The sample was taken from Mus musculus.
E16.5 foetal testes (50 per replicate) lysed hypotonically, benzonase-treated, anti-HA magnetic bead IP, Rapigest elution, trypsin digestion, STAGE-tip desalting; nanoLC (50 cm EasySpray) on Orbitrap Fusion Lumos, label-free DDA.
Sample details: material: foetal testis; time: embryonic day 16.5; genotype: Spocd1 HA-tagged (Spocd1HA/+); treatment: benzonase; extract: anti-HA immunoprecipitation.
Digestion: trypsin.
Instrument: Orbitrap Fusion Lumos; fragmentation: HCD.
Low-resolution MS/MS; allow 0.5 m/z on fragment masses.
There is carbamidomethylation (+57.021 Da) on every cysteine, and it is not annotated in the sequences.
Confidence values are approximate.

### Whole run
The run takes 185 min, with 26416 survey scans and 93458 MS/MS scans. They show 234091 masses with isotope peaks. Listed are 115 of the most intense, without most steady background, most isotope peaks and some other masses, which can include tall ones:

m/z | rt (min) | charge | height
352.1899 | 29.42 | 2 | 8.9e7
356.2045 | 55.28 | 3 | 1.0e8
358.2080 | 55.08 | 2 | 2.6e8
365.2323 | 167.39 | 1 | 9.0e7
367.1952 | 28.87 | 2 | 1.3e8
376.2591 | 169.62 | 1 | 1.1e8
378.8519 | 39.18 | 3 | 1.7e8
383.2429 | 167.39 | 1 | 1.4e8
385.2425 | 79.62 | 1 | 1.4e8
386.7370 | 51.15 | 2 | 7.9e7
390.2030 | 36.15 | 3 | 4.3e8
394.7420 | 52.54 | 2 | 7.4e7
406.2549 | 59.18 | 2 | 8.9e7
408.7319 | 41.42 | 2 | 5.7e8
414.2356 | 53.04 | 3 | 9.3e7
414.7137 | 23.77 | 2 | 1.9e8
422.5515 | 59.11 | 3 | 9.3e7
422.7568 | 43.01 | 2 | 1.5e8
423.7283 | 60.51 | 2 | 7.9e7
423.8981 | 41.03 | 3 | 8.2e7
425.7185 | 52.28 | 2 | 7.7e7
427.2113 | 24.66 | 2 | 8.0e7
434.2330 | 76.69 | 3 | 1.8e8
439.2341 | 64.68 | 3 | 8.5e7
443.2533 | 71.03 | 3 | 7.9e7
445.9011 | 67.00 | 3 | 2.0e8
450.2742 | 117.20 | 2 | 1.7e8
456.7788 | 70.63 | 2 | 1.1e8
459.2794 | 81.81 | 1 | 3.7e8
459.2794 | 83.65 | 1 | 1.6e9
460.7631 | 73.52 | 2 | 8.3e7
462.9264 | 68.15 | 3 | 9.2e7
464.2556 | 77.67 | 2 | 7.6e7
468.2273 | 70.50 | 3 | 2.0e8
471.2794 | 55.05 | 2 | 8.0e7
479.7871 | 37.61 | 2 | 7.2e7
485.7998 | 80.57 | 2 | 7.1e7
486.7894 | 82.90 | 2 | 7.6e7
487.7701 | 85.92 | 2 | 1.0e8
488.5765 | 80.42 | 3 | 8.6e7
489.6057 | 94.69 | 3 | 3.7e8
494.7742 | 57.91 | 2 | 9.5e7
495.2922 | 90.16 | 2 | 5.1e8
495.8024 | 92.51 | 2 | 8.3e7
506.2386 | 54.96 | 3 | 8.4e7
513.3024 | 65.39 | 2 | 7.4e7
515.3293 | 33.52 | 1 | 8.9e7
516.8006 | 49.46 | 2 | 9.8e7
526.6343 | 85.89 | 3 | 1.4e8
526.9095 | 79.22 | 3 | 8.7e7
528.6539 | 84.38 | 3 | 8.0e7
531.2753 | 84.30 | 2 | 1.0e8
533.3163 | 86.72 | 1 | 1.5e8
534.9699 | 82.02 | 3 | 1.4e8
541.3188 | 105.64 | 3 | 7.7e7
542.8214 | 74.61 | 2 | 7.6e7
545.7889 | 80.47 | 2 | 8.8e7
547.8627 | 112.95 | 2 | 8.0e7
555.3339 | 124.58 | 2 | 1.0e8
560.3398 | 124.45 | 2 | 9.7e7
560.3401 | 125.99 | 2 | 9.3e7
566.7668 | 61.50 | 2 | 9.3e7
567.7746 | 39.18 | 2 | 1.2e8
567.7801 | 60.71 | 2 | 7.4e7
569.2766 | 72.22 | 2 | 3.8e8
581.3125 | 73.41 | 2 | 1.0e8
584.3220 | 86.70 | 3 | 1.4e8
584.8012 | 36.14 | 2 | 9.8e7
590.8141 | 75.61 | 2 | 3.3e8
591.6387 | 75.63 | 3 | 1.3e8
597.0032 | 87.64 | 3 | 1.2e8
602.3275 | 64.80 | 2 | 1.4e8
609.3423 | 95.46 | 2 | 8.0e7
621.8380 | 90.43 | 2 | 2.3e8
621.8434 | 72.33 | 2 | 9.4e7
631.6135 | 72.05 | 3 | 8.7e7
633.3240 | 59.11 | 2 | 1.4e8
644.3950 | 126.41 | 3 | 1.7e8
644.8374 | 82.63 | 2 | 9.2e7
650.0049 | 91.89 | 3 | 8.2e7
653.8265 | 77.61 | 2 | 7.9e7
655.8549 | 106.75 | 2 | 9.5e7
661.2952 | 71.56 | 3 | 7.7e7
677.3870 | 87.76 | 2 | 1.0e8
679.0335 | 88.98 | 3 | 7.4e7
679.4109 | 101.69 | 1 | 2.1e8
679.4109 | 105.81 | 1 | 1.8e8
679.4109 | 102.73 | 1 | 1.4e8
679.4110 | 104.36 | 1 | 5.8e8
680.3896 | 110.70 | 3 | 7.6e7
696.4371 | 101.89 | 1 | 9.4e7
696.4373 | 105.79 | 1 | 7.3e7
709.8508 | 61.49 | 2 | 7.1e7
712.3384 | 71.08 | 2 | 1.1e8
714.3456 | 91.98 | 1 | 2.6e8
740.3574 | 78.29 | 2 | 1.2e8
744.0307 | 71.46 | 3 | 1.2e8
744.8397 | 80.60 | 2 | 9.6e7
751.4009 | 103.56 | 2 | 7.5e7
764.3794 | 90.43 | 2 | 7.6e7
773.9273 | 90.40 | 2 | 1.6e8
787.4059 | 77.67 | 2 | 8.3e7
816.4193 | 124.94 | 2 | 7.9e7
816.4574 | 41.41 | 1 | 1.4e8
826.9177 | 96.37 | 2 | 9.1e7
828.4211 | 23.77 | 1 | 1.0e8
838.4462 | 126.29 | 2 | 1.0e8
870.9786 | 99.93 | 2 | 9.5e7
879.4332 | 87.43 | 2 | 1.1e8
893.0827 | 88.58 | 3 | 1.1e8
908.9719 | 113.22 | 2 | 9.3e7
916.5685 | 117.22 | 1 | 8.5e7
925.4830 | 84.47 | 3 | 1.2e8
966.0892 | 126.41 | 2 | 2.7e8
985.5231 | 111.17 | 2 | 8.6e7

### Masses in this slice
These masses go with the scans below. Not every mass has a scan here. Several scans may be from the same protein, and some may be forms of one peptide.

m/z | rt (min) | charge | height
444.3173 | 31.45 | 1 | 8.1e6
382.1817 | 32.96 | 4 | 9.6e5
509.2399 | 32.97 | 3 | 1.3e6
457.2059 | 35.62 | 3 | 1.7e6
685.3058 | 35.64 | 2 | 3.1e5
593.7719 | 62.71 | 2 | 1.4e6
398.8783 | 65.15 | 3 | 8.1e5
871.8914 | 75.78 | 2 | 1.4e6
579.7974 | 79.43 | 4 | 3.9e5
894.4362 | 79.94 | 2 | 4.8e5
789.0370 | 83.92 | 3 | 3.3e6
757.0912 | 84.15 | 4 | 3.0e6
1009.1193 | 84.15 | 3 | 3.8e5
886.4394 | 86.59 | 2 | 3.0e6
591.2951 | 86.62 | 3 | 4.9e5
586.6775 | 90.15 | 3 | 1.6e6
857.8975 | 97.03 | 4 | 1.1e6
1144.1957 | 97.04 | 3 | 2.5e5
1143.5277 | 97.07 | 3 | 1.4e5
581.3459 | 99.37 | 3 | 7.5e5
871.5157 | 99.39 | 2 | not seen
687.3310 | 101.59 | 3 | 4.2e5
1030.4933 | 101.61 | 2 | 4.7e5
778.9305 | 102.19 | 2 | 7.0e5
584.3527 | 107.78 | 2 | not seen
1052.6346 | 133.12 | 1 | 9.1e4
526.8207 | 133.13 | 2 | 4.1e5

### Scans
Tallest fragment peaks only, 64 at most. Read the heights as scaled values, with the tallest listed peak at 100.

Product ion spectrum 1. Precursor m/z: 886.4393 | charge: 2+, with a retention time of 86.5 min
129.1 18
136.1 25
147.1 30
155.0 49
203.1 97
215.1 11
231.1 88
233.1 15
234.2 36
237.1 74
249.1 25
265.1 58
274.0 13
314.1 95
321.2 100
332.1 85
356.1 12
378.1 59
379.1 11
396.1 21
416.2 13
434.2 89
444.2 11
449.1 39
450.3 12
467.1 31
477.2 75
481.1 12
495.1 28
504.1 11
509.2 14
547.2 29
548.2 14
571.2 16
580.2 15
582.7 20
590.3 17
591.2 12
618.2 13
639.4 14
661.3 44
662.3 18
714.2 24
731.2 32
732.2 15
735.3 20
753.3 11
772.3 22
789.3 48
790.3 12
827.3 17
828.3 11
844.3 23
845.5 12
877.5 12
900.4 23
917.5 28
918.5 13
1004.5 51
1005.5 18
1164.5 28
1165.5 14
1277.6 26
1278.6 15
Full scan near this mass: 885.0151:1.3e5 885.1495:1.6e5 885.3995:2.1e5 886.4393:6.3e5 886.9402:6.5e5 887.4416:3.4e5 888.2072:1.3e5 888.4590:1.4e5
Best match: VMTYICSQQNILSSK, 99%
Protein: Alpha-fetoprotein (Afp, P02772)
Assignments:
  129.1 y1-18
  136.1 imm(Y)
  147.1 y1
  203.1 a2
  231.1 b2
  234.2 y2
  314.1 b3-18
  321.2 y3
  332.1 b3
  416.2 y4-18
  434.2 y4
  477.2 b4-18
  495.1 b4
  547.2 y5
  548.2 y5 isotope
  580.2 a5
  582.7 y10^2+
  590.3 b5-18
  639.4 y11^2+
  661.3 y6
  662.3 y6 isotope
  789.3 y7
  790.3 y7 isotope
  827.3 a7
  877.5 precursor-18^2+
  917.5 y8
  918.5 y8 isotope
  1004.5 y9
  1005.5 y9 isotope
  1164.5 y10
  1165.5 y10 isotope
  1277.6 y11
  1278.6 y11 isotope

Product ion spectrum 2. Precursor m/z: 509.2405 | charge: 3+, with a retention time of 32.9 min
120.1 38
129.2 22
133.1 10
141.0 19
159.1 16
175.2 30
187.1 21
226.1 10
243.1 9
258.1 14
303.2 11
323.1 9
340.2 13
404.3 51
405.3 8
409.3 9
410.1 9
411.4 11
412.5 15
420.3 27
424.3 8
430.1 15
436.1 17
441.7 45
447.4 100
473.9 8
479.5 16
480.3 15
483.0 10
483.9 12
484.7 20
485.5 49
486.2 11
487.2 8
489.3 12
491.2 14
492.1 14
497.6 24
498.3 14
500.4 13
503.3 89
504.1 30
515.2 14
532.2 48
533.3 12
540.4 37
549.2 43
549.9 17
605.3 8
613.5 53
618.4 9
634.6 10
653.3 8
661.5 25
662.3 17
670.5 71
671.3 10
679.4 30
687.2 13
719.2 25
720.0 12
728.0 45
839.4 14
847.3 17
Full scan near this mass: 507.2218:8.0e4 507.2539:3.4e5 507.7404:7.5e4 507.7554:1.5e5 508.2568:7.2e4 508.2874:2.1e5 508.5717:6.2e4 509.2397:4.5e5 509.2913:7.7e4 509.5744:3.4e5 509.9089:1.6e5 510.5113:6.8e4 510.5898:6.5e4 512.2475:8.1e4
Best match: ADNKEECFQTKR, 99%
Protein: Alpha-fetoprotein (Afp, P02772)
Assignments:
  120.1 imm(F)
  159.1 a2
  175.2 y1
  187.1 b2
  303.2 y2
  340.2 y5^2+
  404.3 y3
  405.3 y3 isotope
  420.3 y6^2+
  424.3 b7^2+
  447.4 y10^3+
  484.7 y7^2+
  485.5 y11^3+
  503.3 precursor-18^3+
  532.2 y4
  533.3 y4 isotope
  549.2 y8^2+
  605.3 y9-17^2+
  613.5 y9^2+
  670.5 y10^2+
  679.4 y5
  687.2 b6
  728.0 y11^2+
  839.4 y6
  847.3 b7

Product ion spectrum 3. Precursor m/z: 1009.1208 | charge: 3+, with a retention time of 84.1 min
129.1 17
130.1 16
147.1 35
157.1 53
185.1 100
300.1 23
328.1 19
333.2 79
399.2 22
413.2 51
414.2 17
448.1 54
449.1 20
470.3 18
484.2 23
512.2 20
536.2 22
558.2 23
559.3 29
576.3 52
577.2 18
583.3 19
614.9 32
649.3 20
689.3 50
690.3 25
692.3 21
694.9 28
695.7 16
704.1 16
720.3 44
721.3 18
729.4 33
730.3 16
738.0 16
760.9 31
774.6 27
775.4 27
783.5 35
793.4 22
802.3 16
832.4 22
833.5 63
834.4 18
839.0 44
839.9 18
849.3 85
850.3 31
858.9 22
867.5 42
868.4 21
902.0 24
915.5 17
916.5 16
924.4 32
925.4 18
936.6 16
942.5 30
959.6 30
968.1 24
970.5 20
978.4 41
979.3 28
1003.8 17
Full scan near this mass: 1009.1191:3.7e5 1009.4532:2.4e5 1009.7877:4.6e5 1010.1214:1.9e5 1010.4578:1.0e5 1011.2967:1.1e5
Best match: LALDVAHIHEECCQGNSLECLQDGEK, 99%
Protein: Alpha-fetoprotein (Afp, P02772)
Assignments:
  129.1 y1-18
  147.1 y1
  157.1 a2
  185.1 b2
  333.2 y3
  413.2 b4
  414.2 b4 isotope
  448.1 y4
  449.1 y4 isotope
  512.2 b5
  558.2 y5-18
  576.3 y5
  577.2 y5 isotope
  583.3 b6
  614.9 b11^2+
  689.3 y6
  690.3 y6 isotope
  694.9 b12^2+
  720.3 b7
  721.3 b7 isotope
  833.5 b8
  834.4 b8 isotope
  839.0 b14^2+
  849.3 y7
  850.3 y7 isotope
  867.5 b15^2+
  915.5 b16-18^2+
  924.4 b16^2+
  968.1 b17^2+
  970.5 b9
  978.4 y8
  979.3 y8 isotope

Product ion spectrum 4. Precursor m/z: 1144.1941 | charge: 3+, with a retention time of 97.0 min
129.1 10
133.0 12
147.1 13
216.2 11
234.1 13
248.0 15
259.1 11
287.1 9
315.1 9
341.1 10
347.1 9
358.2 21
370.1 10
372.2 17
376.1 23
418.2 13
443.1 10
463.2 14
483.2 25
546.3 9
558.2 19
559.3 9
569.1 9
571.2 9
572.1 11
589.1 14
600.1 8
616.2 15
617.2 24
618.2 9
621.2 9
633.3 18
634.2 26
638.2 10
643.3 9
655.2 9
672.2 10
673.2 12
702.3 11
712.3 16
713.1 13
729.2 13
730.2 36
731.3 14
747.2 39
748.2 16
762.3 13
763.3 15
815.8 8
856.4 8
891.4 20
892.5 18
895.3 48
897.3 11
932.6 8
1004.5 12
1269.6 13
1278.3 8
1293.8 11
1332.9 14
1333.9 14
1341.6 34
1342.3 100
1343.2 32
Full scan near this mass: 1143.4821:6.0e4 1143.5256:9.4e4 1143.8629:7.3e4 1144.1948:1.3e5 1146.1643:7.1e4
Best match: CSQSGNLPGCQDNLEEELQKHIEESQALSK via the M+2 peak, 85%; alternatively CSQSGNLPGCQDN(+0.98)LEEELQKHIEESQALSK via the M+1 peak, 10%
The extra dalton could be deamidation or an isotope peak.
Protein: Alpha-fetoprotein (Afp, P02772)
Assignments, assuming the first:
  129.1 y1-18
  133.0 a1
  147.1 y1
  234.1 y2
  248.0 b2
  347.1 y3
  376.1 b3
  418.2 y4
  463.2 b4
  546.3 y5
  616.2 b6-18 or y6-17
  617.2 b6-17
  618.2 b6-17 isotope
  633.3 y6
  634.2 b6
  729.2 b7-18
  730.2 b7-17
  731.3 b7-17 isotope
  747.2 b7
  748.2 b7 isotope
  762.3 y7
  891.4 y8
  895.3 b16^2+
  1004.5 y9
  1269.6 y11 or b22^2+
  1333.9 b23^2+
  1341.6 y23^2+

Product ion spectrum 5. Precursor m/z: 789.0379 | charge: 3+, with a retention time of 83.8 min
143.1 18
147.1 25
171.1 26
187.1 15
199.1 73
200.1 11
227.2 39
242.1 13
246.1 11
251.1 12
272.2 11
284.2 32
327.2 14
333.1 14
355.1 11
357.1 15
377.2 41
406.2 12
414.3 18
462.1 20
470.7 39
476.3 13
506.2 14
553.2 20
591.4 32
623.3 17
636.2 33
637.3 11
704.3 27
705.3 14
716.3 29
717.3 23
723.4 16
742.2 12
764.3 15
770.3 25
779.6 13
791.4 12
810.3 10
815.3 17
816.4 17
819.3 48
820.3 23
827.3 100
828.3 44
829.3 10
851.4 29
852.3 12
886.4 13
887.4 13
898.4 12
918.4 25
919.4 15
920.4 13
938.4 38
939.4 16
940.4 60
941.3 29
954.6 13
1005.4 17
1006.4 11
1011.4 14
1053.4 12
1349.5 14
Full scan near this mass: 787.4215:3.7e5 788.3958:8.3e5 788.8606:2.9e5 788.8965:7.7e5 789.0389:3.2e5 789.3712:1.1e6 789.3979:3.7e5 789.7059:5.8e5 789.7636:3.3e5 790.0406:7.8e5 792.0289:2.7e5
Best match: LHENEFGIASTLDSSQCVTEK, 99%
Protein: Alpha-fetoprotein (Afp, P02772)
Assignments:
  147.1 y1
  251.1 b2
  377.2 y3
  414.3 b7^2+
  470.7 b8^2+
  476.3 y4
  506.2 b9^2+
  591.4 b11-18^2+
  623.3 b5
  636.2 y5
  637.3 y5 isotope
  704.3 y13-18^2+
  764.3 y6
  770.3 b6
  810.3 b7-17
  827.3 b7
  828.3 b7 isotope
  851.4 y7
  852.3 y7 isotope
  938.4 y8
  939.4 y8 isotope
  940.4 b8
  941.3 b8 isotope
  1011.4 b9
  1053.4 y9

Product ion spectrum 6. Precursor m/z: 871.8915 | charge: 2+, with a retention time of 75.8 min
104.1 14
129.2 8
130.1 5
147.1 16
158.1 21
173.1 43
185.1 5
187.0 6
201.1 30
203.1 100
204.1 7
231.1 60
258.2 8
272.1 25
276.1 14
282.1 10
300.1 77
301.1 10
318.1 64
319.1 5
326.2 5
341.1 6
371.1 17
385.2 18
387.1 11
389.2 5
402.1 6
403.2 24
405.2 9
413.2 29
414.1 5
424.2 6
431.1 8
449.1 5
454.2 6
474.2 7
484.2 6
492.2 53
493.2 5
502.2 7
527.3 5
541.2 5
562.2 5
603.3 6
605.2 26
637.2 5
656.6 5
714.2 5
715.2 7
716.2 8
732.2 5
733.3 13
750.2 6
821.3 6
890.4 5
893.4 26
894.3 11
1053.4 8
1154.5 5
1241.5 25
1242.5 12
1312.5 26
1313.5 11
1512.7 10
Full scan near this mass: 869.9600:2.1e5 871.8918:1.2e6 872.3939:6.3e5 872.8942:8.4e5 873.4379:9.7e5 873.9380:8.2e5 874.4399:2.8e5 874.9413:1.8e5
Best match: MVSIASTCCQLSEEK, 99%
Protein: Alpha-fetoprotein (Afp, P02772)
Assignments:
  147.1 y1
  203.1 a2
  231.1 b2
  258.2 y2-18
  276.1 y2
  300.1 b3-18
  318.1 b3
  387.1 y3-18
  403.2 a4
  405.2 y3
  413.2 b4-18
  414.1 b4-18 isotope
  431.1 b4
  484.2 b5-18
  492.2 y4
  493.2 y4 isotope
  502.2 b5
  527.3 y8^2+
  605.2 y5
  715.2 y6-18
  716.2 y6-17
  733.3 y6
  893.4 y7
  894.3 y7 isotope
  1053.4 y8
  1154.5 y9
  1241.5 y10
  1242.5 y10 isotope
  1312.5 y11
  1313.5 y11 isotope
  1512.7 y13

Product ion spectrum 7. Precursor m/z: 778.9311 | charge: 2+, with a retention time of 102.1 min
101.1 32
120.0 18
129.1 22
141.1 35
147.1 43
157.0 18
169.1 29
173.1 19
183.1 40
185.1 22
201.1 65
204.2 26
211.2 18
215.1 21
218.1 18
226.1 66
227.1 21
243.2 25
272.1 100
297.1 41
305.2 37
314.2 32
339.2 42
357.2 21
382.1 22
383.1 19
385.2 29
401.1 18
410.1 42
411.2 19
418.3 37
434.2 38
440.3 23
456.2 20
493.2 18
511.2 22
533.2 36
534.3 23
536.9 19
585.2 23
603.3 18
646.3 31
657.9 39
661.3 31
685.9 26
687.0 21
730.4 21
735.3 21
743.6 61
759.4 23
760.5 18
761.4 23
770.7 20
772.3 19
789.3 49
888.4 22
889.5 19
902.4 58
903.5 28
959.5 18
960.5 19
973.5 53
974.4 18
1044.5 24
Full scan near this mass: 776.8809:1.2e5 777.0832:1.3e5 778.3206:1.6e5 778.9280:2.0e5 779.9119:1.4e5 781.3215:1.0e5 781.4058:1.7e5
Best match: APQLTSAELIDLTGK, 99%
Protein: Alpha-fetoprotein (Afp, P02772)
Assignments:
  129.1 y1-18
  141.1 a2
  147.1 y1
  169.1 b2
  204.2 y2
  297.1 b3
  305.2 y3
  410.1 b4
  418.3 y4
  493.2 b5-18
  511.2 b5
  533.2 y5
  646.3 y6
  743.6 y14^2+
  759.4 y7
  888.4 y8
  959.5 y9

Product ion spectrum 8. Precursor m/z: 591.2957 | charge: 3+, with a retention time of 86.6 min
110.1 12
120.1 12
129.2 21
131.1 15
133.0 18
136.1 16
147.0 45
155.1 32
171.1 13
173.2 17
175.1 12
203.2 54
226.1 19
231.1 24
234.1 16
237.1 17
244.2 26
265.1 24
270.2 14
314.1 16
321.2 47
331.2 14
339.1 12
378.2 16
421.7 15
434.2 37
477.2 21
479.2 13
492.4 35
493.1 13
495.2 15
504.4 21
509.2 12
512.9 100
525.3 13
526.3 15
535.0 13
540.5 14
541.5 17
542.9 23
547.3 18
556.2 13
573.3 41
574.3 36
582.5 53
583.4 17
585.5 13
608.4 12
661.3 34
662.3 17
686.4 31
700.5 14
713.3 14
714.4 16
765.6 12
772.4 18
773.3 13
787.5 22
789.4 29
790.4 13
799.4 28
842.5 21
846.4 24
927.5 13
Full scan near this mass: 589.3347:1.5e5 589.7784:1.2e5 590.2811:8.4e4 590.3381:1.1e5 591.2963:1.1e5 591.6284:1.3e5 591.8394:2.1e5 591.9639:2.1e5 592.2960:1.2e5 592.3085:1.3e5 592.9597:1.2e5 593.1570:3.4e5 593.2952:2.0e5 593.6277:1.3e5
The same neutral mass as scan 1, at another charge and at about the same time. Shared peaks include that scan's y1, y2, y3, y4, y5, y6, y7 and y10^2+.
Best match: VMTYICSQQNILSSK, 99%
Protein: Alpha-fetoprotein (Afp, P02772)
Assignments:
  136.1 imm(Y)
  147.0 y1
  203.2 a2
  231.1 b2
  234.1 y2
  314.1 b3-18
  321.2 y3
  331.2 y6^2+
  434.2 y4
  477.2 b4-18
  492.4 b8^2+
  495.2 b4
  547.3 y5
  556.2 b9^2+
  582.5 y10^2+
  585.5 precursor-18^3+
  608.4 b5
  661.3 y6
  662.3 y6 isotope
  789.4 y7
  790.4 y7 isotope

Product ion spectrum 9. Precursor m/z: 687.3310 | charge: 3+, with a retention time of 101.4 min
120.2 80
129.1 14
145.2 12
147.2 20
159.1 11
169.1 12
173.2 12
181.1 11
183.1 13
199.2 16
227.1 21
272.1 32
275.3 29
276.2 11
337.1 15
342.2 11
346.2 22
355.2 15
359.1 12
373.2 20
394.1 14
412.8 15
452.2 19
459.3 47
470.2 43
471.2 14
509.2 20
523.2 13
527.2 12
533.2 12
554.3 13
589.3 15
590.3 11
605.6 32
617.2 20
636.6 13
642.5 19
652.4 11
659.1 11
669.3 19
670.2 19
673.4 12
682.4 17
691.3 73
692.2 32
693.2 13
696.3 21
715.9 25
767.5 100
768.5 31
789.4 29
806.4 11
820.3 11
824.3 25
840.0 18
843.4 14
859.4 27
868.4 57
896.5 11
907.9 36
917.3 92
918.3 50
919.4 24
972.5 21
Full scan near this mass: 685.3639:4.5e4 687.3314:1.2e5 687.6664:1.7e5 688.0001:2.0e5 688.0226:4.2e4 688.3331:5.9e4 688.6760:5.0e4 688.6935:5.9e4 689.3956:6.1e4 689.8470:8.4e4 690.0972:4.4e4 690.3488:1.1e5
Best match: TAPASVPPFQFPEPAESCK, 99%
Protein: Alpha-fetoprotein (Afp, P02772)
Assignments:
  120.2 imm(F)
  129.1 y1-18
  147.2 y1
  173.2 b2
  346.2 y6^2+
  394.1 y3
  459.3 y8^2+
  509.2 b6-18
  523.2 y4
  527.2 b6
  670.2 y11^2+
  673.4 y6-18
  691.3 y6
  692.2 y6 isotope
  767.5 y13^2+
  820.3 y7
  868.4 b9
  917.3 y8
  918.3 y8 isotope

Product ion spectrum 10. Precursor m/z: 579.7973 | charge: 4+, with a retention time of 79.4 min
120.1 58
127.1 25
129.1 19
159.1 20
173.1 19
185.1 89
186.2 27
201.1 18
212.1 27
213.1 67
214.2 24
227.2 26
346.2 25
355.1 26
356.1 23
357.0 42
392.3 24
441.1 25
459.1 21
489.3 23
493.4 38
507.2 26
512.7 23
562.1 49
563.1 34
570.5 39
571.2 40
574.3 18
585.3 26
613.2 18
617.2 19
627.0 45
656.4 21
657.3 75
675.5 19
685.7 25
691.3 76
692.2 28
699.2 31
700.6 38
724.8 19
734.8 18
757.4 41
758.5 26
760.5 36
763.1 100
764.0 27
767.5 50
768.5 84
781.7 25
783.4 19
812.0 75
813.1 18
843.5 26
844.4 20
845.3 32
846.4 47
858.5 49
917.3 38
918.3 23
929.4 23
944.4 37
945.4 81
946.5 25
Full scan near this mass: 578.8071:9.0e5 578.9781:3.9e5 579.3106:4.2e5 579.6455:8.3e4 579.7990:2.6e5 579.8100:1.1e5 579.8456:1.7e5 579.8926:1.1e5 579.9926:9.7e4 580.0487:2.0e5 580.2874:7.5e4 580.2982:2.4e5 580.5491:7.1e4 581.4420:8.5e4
Against scan 9, the neutral mass is about 256.19 Da heavier. Shared peaks include that scan's y6, y6^2+, y8 and y13^2+. Moved by the same mass: scan 9's b6 to 783.4 (b8 here).
Best match: KKTAPASVPPFQFPEPAESCK, 99%
Protein: Alpha-fetoprotein (Afp, P02772)
Assignments:
  120.1 imm(F)
  129.1 y1-18 or b2^2+
  346.2 y6^2+
  392.3 b8^2+
  441.1 b9^2+
  489.3 b10^2+
  627.0 b12^2+
  656.4 a7
  691.3 y6
  692.2 y6 isotope
  700.6 b13^2+
  767.5 y13^2+
  783.4 b8
  917.3 y8
  918.3 y8 isotope
  944.4 y17^2+

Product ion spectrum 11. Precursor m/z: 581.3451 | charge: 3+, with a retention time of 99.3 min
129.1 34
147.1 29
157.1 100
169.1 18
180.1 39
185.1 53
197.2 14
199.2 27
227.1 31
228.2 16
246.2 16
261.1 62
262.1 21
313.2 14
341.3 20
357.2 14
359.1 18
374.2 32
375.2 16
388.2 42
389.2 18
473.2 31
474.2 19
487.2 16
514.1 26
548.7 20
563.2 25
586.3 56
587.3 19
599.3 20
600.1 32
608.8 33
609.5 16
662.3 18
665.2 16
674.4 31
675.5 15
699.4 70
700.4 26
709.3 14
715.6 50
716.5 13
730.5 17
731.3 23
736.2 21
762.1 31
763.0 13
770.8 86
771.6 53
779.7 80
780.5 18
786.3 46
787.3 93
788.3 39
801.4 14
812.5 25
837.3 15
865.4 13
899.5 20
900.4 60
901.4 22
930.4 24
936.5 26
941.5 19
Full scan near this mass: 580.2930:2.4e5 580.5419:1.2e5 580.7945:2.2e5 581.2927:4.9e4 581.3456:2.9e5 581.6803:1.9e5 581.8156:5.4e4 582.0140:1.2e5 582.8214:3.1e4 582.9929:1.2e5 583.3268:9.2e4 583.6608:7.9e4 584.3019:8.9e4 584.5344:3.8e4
Best match: ALQTMKQELLINLVK, 99%
Protein: Alpha-fetoprotein (Afp, P02772)
Assignments:
  129.1 y1-18
  147.1 y1
  157.1 a2
  180.1 y3^2+
  185.1 b2
  246.2 y2
  313.2 b3
  359.1 y3
  473.2 y4
  586.3 y5
  587.3 y5 isotope
  599.3 y10^2+
  665.2 y11^2+
  699.4 y6
  700.4 y6 isotope
  715.6 y12^2+
  779.7 y13^2+
  801.4 b7
  812.5 y7
  930.4 b8
  941.5 y8

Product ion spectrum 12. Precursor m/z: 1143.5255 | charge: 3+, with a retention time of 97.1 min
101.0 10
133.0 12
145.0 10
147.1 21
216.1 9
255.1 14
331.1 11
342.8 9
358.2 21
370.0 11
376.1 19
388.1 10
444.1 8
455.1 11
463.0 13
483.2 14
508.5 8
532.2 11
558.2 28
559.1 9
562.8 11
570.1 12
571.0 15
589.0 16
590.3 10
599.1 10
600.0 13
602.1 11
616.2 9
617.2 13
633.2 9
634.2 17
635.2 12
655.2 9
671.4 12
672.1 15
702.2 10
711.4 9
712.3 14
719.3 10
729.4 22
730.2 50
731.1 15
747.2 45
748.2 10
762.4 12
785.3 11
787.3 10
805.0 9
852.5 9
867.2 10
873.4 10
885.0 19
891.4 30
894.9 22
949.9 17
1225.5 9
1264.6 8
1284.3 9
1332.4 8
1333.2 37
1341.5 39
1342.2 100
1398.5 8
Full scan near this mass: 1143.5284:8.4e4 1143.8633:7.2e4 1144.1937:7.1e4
Best match: CSQSGNLPGCQDNLEEELQKHIEESQALSK, 90%
Protein: Alpha-fetoprotein (Afp, P02772)
Assignments:
  133.0 a1
  147.1 y1
  216.1 y2-18
  376.1 b3
  463.0 b4
  590.3 y15^3+
  616.2 b6-18
  634.2 b6
  719.3 a7
  730.2 b7-17
  731.1 b7-17 isotope
  747.2 b7
  748.2 b7 isotope
  762.4 y7
  885.0 y15^2+
  891.4 y8
  949.9 y16^2+
  1264.6 y21^2+
  1341.5 y23^2+
  1398.5 b24^2+ or y24^2+

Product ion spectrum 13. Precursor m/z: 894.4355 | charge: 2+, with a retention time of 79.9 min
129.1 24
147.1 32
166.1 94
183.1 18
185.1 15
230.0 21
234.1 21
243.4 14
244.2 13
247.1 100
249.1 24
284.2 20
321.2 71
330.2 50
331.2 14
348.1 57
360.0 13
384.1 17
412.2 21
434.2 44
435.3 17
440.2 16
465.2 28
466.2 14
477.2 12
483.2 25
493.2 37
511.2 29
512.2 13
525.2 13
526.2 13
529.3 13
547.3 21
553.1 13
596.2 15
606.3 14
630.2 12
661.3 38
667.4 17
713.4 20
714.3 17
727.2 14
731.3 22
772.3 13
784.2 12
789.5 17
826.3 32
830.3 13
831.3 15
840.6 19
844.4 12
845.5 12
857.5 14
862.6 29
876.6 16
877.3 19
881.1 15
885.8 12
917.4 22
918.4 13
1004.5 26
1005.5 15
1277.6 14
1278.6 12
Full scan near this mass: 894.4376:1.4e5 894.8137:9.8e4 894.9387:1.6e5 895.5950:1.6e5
Relative to scan 8, this peptide measures about 15.99 Da heavier. Shared peaks include scan 8's y1, y2, y3, y4, y5, y6 and y7. Shifted by that mass: that scan's b2 to 247.1, b4 to 511.2.
Best match: VM(+15.99)TYICSQQNILSSK, 99%
Protein: Alpha-fetoprotein (Afp, P02772)
Assignments:
  129.1 y1-18
  147.1 y1
  234.1 y2
  247.1 b2
  321.2 y3
  330.2 b3-18
  348.1 b3
  434.2 y4
  435.3 y4 isotope
  483.2 a4
  493.2 b4-18
  511.2 b4
  512.2 b4 isotope
  529.3 y5-18
  547.3 y5
  596.2 a5
  606.3 b5-18
  661.3 y6
  784.2 b6
  789.5 y7
  917.4 y8
  918.4 y8 isotope
  1004.5 y9
  1005.5 y9 isotope
  1277.6 y11
  1278.6 y11 isotope

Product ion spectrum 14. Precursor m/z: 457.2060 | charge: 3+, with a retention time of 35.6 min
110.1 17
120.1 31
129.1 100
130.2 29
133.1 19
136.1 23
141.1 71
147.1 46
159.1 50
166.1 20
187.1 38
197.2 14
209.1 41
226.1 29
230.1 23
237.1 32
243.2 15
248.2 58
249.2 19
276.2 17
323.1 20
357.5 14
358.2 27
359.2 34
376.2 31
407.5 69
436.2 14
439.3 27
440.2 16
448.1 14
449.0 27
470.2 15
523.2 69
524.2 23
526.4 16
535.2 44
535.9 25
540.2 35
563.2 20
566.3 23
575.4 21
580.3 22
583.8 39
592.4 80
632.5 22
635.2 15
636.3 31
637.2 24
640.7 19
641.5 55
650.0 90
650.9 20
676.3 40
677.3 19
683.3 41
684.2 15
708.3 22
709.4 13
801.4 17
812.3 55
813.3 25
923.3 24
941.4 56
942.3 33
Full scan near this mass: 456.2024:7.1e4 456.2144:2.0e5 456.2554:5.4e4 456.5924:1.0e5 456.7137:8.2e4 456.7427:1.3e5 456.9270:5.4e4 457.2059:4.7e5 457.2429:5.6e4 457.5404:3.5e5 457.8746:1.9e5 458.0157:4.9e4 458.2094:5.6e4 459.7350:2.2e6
Relative to scan 2, the neutral mass is about 156.10 Da lighter. Shared peaks include scan 2's b2. Shifted by that mass: scan 2's y2 to 147.1 (y1 here), y3 to 248.2 (y2 here), y4 to 376.2 (y3 here), y5 to 523.2 (y4 here), y6 to 683.3 (y5 here).
Best match: ADNKEECFQTK, 99%
Protein: Alpha-fetoprotein (Afp, P02772)
Assignments:
  120.1 imm(F)
  129.1 y1-18
  147.1 y1
  159.1 a2
  187.1 b2
  230.1 y2-18
  248.2 y2
  358.2 y3-18
  376.2 y3
  523.2 y4
  524.2 y4 isotope
  535.2 y8^2+
  592.4 y9^2+
  650.0 y10^2+
  683.3 y5
  684.2 y5 isotope
  812.3 y6
  813.3 y6 isotope
  923.3 y7-18
  941.4 y7
  942.3 y7 isotope

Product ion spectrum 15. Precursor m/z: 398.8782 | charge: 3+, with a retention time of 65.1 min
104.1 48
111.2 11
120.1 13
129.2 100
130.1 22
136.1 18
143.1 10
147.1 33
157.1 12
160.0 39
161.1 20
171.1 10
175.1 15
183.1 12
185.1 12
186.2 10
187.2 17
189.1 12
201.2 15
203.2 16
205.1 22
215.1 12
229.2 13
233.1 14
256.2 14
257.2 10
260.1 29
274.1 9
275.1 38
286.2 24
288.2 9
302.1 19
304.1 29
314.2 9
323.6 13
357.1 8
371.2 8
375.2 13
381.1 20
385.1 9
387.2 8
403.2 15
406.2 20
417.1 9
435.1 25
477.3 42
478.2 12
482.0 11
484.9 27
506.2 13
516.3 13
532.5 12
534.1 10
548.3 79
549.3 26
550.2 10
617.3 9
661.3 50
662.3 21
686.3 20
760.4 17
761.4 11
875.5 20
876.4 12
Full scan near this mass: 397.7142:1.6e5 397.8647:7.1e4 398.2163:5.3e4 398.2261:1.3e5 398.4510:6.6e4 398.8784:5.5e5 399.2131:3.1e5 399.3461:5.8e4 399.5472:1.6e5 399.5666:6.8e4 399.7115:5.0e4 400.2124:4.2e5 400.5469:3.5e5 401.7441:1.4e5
Best match: MTSDVLAAMKK, 99%
Protein: Alpha-fetoprotein (Afp, P02772)
Assignments:
  104.1 imm(M)
  129.2 y1-18
  147.1 y1
  233.1 b2
  275.1 y2
  302.1 b3-18
  406.2 y3
  417.1 b4-18
  435.1 b4
  477.3 y4
  478.2 y4 isotope
  482.0 y9^2+
  532.5 y10^2+
  534.1 b5
  548.3 y5
  549.3 y5 isotope
  661.3 y6
  662.3 y6 isotope
  760.4 y7
  761.4 y7 isotope
  875.5 y8
  876.4 y8 isotope

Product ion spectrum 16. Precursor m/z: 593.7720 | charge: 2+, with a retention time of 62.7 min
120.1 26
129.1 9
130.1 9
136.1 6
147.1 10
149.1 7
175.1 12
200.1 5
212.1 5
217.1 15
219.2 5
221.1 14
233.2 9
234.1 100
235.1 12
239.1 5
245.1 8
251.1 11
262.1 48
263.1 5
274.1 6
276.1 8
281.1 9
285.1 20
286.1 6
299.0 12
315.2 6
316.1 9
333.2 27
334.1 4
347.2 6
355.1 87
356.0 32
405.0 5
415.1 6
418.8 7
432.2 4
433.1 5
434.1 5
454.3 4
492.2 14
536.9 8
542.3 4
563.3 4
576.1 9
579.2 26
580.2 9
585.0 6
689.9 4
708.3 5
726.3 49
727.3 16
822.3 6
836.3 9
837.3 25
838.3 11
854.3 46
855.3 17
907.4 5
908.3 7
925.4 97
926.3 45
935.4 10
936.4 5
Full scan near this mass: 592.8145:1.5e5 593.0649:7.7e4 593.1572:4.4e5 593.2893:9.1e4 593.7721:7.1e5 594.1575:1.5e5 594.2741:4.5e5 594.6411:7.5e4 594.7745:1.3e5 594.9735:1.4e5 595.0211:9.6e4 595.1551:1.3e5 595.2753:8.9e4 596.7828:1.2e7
Best match: NFAQFSSEEK, 99%
Protein: Alpha-fetoprotein (Afp, P02772)
Assignments:
  120.1 imm(F)
  129.1 y1-18
  147.1 y1
  234.1 a2
  245.1 b2-17
  262.1 b2
  276.1 y2
  281.1 y5-18^2+
  315.2 b3-18
  316.1 b3-17
  333.2 b3
  433.1 a4
  492.2 y4
  536.9 y9^2+
  579.2 y5
  580.2 y5 isotope
  708.3 y6-18
  726.3 y6
  727.3 y6 isotope
  836.3 y7-18
  837.3 y7-17
  838.3 y7-17 isotope
  854.3 y7
  855.3 y7 isotope
  907.4 y8-18
  908.3 y8-17
  925.4 y8
  926.3 y8 isotope

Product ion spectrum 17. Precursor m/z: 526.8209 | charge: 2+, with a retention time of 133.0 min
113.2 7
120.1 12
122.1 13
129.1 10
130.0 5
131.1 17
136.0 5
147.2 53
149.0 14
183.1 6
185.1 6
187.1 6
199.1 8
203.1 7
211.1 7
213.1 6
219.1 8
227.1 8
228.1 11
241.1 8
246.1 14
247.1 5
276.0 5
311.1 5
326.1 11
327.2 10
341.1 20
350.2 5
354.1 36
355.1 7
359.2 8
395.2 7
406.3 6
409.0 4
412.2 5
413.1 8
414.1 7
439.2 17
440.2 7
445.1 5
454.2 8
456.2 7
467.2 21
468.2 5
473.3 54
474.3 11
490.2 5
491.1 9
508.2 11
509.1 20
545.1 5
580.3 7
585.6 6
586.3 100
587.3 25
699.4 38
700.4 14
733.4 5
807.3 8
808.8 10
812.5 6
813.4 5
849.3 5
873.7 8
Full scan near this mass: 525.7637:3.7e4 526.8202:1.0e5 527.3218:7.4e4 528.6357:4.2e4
Against scan 11, this peptide measures about 689.39 Da lighter. The peaks in common include that scan's y1, y2, y3, y4, y5, y6 and y7. Moved by the same mass: that scan's b8 to 241.1 (b2 here).
Best match: (-17.03)-QELLINLVK, 99%
Protein: Alpha-fetoprotein (Afp, P02772)
Assignments:
  129.1 y1-18
  147.2 y1
  213.1 a2
  228.1 y2-18
  241.1 b2
  246.1 y2
  326.1 a3
  350.2 y6^2+
  354.1 b3
  355.1 b3 isotope
  359.2 y3
  439.2 a4
  456.2 y4-17
  467.2 b4
  468.2 b4 isotope
  473.3 y4
  474.3 y4 isotope
  580.3 b5
  586.3 y5
  587.3 y5 isotope
  699.4 y6
  700.4 y6 isotope
  807.3 b7
  812.5 y7

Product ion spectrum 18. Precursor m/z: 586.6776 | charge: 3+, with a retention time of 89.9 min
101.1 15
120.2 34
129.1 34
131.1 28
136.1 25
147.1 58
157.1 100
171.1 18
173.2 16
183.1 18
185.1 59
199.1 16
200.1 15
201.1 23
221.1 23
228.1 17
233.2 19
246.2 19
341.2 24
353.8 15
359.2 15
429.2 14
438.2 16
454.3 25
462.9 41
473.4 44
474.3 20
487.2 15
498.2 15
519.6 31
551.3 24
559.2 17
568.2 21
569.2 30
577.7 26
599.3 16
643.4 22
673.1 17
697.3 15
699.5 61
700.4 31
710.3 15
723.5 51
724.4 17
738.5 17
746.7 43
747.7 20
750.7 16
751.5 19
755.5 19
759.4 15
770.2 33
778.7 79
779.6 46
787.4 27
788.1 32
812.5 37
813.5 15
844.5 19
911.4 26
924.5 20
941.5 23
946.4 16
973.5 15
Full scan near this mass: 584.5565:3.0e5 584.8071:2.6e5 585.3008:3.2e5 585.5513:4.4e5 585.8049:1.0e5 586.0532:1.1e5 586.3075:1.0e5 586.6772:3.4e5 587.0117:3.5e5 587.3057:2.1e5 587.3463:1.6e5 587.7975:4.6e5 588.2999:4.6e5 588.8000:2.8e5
Against scan 11, the neutral mass is about 16.00 Da heavier. Recurring here: that scan's y1, y2, y3, y4, y6, y7, y8 and y10^2+. Shifted by that mass, divided by the ion's charge: scan 11's b8 to 946.4, y11^2+ to 673.1, y12^2+ to 723.5, y13^2+ to 787.4.
Best match: ALQTM(+15.99)KQELLINLVK, 99%
Protein: Alpha-fetoprotein (Afp, P02772)
Assignments:
  129.1 y1-18
  147.1 y1
  157.1 a2
  185.1 b2
  228.1 y2-18
  246.2 y2
  341.2 y3-18
  359.2 y3
  473.4 y4
  599.3 y10^2+
  643.4 b11^2+
  673.1 y11^2+
  699.5 y6
  723.5 y12^2+
  787.4 y13^2+
  812.5 y7
  813.5 y7 isotope
  941.5 y8
  946.4 b8

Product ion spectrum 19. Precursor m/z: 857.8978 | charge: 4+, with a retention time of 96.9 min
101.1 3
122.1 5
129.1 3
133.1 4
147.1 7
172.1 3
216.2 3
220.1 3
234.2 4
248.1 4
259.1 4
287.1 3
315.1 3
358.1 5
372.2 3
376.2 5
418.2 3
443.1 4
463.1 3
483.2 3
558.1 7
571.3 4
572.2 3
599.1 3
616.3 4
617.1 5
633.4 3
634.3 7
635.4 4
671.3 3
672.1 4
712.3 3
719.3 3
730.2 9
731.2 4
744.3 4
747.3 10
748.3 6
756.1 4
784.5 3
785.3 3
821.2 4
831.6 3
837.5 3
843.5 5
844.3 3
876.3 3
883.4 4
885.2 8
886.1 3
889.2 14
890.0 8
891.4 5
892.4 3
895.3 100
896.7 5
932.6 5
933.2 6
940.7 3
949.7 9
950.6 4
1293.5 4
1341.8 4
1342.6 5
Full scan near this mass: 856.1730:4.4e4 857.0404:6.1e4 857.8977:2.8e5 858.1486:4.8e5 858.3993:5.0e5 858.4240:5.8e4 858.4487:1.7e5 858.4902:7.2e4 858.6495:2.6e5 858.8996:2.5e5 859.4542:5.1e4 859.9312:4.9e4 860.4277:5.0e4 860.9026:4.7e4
Same neutral mass as scan 12, in a different charge state and at about the same time. Shared peaks include scan 12's b4, b6, b7, y1, y8, y15^2+, y16^2+ and y23^2+.
Best match: CSQSGNLPGCQDNLEEELQKHIEESQALSK, 99%
Protein: Alpha-fetoprotein (Afp, P02772)
Assignments:
  129.1 y1-18
  133.1 a1
  147.1 y1
  216.2 y2-18
  220.1 a2
  234.2 y2
  248.1 b2
  376.2 b3
  418.2 y4
  463.1 b4
  571.3 y10^2+
  633.4 y6
  634.3 b6
  719.3 a7
  730.2 b7-17
  731.2 b7-17 isotope
  747.3 b7
  883.4 b9-18
  885.2 y15^2+
  889.2 y23-17^3+ or y23-18^3+
  890.0 b23^3+
  891.4 y8
  892.4 y8 isotope
  895.3 b16^2+
  949.7 y16^2+
  1341.8 y23^2+

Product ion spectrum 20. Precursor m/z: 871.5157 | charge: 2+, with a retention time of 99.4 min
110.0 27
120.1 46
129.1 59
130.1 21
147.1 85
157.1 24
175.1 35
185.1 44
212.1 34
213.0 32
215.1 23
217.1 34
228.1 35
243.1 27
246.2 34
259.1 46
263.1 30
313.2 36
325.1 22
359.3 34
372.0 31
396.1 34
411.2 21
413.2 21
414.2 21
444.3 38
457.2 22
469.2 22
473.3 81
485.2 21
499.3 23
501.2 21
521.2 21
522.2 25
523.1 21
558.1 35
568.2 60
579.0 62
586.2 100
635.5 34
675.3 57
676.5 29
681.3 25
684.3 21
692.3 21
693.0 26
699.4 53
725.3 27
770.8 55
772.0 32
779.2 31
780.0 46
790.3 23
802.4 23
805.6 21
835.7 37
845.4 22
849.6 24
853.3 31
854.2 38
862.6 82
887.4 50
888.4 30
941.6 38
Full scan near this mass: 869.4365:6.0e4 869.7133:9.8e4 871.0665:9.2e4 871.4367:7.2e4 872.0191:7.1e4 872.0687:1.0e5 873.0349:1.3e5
The same neutral mass as scan 11, at another charge and at about the same time. Recurring here: scan 11's b3, y1, y2, y3, y4, y5, y6 and y8.
Best match: ALQTMKQELLINLVK, 99%
Protein: Alpha-fetoprotein (Afp, P02772)
Assignments:
  129.1 y1-18
  147.1 y1
  157.1 a2
  185.1 b2
  246.2 y2
  313.2 b3
  359.3 y3
  414.2 b4
  473.3 y4
  522.2 b9^2+
  586.2 y5
  699.4 y6
  862.6 precursor-18^2+
  941.6 y8

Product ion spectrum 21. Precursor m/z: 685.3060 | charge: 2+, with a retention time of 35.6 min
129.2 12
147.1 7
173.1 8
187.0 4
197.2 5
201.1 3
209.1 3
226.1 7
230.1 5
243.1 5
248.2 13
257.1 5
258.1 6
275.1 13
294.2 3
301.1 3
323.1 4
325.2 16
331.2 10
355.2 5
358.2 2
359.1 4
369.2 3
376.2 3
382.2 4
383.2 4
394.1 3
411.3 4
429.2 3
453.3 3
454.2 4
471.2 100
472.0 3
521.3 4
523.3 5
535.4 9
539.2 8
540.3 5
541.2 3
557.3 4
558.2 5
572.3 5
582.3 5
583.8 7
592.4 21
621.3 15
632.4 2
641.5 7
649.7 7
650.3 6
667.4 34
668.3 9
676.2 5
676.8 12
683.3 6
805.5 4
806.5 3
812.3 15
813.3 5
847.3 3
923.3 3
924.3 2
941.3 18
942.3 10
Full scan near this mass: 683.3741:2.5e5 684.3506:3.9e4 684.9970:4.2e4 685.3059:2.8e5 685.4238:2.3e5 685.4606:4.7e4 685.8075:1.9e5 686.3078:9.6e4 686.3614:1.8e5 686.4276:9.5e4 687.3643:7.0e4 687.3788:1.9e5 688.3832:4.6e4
The same neutral mass as scan 14, at another charge and at about the same time. Shared peaks include that scan's y2, y3, y4, y5, y6, y7, y8^2+ and y9^2+.
Best match: ADNKEECFQTK, 99%
Protein: Alpha-fetoprotein (Afp, P02772)
Assignments:
  129.2 y1-18
  147.1 y1
  187.0 b2
  230.1 y2-18
  248.2 y2
  301.1 b3
  358.2 y3-18
  359.1 y3-17
  376.2 y3
  429.2 b4
  471.2 y7^2+
  523.3 y4
  535.4 y8^2+
  558.2 b5
  592.4 y9^2+
  683.3 y5
  812.3 y6
  813.3 y6 isotope
  847.3 b7
  923.3 y7-18
  941.3 y7
  942.3 y7 isotope

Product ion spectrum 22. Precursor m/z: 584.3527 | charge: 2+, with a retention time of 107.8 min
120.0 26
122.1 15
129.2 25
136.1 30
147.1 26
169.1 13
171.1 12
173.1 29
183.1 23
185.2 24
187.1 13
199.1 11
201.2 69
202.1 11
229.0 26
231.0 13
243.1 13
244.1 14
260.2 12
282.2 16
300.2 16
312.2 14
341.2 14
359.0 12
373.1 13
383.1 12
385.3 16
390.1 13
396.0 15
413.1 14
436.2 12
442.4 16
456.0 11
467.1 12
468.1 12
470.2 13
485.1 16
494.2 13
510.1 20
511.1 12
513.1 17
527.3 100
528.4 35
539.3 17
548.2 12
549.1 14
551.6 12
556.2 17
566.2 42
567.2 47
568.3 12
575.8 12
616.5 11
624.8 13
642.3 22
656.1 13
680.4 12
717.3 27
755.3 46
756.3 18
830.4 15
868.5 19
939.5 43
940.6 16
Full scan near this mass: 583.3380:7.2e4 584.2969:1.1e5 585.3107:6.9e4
Best match: EVALLDPGLLK, 99%
Protein: Protein TOPAZ1 (Topaz1, E5FYH1)
Assignments:
  147.1 y1
  201.2 a2
  229.0 b2
  243.1 y2-17
  260.2 y2
  300.2 b3
  373.1 y3
  413.1 b4
  527.3 y5
  528.4 y5 isotope
  642.3 y6
  755.3 y7
  756.3 y7 isotope
  868.5 y8
  939.5 y9
  940.6 y9 isotope

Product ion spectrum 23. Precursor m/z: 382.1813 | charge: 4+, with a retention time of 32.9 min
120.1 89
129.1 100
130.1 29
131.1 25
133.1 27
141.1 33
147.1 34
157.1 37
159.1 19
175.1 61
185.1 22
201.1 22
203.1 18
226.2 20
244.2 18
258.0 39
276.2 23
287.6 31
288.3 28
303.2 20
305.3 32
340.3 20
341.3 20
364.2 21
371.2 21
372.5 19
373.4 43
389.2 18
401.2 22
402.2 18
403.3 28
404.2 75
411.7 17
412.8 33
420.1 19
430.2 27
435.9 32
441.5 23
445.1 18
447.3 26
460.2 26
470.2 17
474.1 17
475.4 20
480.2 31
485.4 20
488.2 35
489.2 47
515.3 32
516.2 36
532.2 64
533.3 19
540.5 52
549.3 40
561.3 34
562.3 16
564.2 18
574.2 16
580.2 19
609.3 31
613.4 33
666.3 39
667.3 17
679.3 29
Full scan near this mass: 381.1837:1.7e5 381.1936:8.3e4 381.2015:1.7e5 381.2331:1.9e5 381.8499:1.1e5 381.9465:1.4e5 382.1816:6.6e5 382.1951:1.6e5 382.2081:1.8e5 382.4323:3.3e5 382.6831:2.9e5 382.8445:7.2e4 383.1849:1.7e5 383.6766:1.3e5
Same neutral mass as scan 2, in a different charge state and at about the same time. The peaks in common include that scan's y2, y3, y4, y5, y5^2+, y6^2+, y8^2+ and y9^2+.
Best match: ADNKEECFQTKR, 99%
Protein: Alpha-fetoprotein (Afp, P02772)
Assignments:
  120.1 imm(F)
  157.1 y1-18
  159.1 a2
  175.1 y1
  303.2 y2
  340.3 y5^2+
  404.2 y3
  420.1 y6^2+
  532.2 y4
  533.3 y4 isotope
  549.3 y8^2+
  613.4 y9^2+
  679.3 y5

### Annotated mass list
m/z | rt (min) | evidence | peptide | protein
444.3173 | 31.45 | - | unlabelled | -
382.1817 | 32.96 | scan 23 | ADNKEECFQTKR | Afp
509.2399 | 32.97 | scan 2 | ADNKEECFQTKR | Afp
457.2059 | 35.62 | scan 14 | ADNKEECFQTK | Afp
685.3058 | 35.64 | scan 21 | ADNKEECFQTK | Afp
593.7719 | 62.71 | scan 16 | NFAQFSSEEK | Afp
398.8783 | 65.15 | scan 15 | MTSDVLAAMKK | Afp
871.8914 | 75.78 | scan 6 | MVSIASTCCQLSEEK | Afp
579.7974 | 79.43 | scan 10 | KKTAPASVPPFQFPEPAESCK | Afp
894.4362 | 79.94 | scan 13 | VM(+15.99)TYICSQQNILSSK | Afp
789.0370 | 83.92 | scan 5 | LHENEFGIASTLDSSQCVTEK | Afp
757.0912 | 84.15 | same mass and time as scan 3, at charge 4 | LALDVAHIHEECCQGNSLECLQDGEK | Afp
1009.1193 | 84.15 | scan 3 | LALDVAHIHEECCQGNSLECLQDGEK | Afp
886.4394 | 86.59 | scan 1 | VMTYICSQQNILSSK | Afp
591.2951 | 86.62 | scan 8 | VMTYICSQQNILSSK | Afp
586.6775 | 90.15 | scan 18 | ALQTM(+15.99)KQELLINLVK | Afp
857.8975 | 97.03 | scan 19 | CSQSGNLPGCQDNLEEELQKHIEESQALSK | Afp
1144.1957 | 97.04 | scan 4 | CSQSGNLPGCQDNLEEELQKHIEESQALSK via the M+2 peak | Afp
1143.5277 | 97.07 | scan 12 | CSQSGNLPGCQDNLEEELQKHIEESQALSK | Afp
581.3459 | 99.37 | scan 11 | ALQTMKQELLINLVK | Afp
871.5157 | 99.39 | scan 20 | ALQTMKQELLINLVK | Afp
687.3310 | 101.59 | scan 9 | TAPASVPPFQFPEPAESCK | Afp
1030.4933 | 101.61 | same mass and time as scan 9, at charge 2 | TAPASVPPFQFPEPAESCK | Afp
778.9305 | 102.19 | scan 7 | APQLTSAELIDLTGK | Afp
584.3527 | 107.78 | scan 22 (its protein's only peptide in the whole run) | EVALLDPGLLK | Topaz1 (rests on one peptide)
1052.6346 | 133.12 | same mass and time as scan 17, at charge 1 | (-17.03)-QELLINLVK | Afp
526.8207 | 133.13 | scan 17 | (-17.03)-QELLINLVK | Afp

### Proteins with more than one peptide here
- Scans 1, 2, 3, 4, 5, 6, 7, 8, 9, 10, 11, 12, 13, 14, 15, 16, 17, 18, 19, 20, 21 and 23: 14 peptides of Alpha-fetoprotein (Afp, P02772). These scans cover residues 21-41, 66-76, 125-145, 191-202, 254-294, 334-343, 380-409, 435-464 and 540-554 of its 605 residues.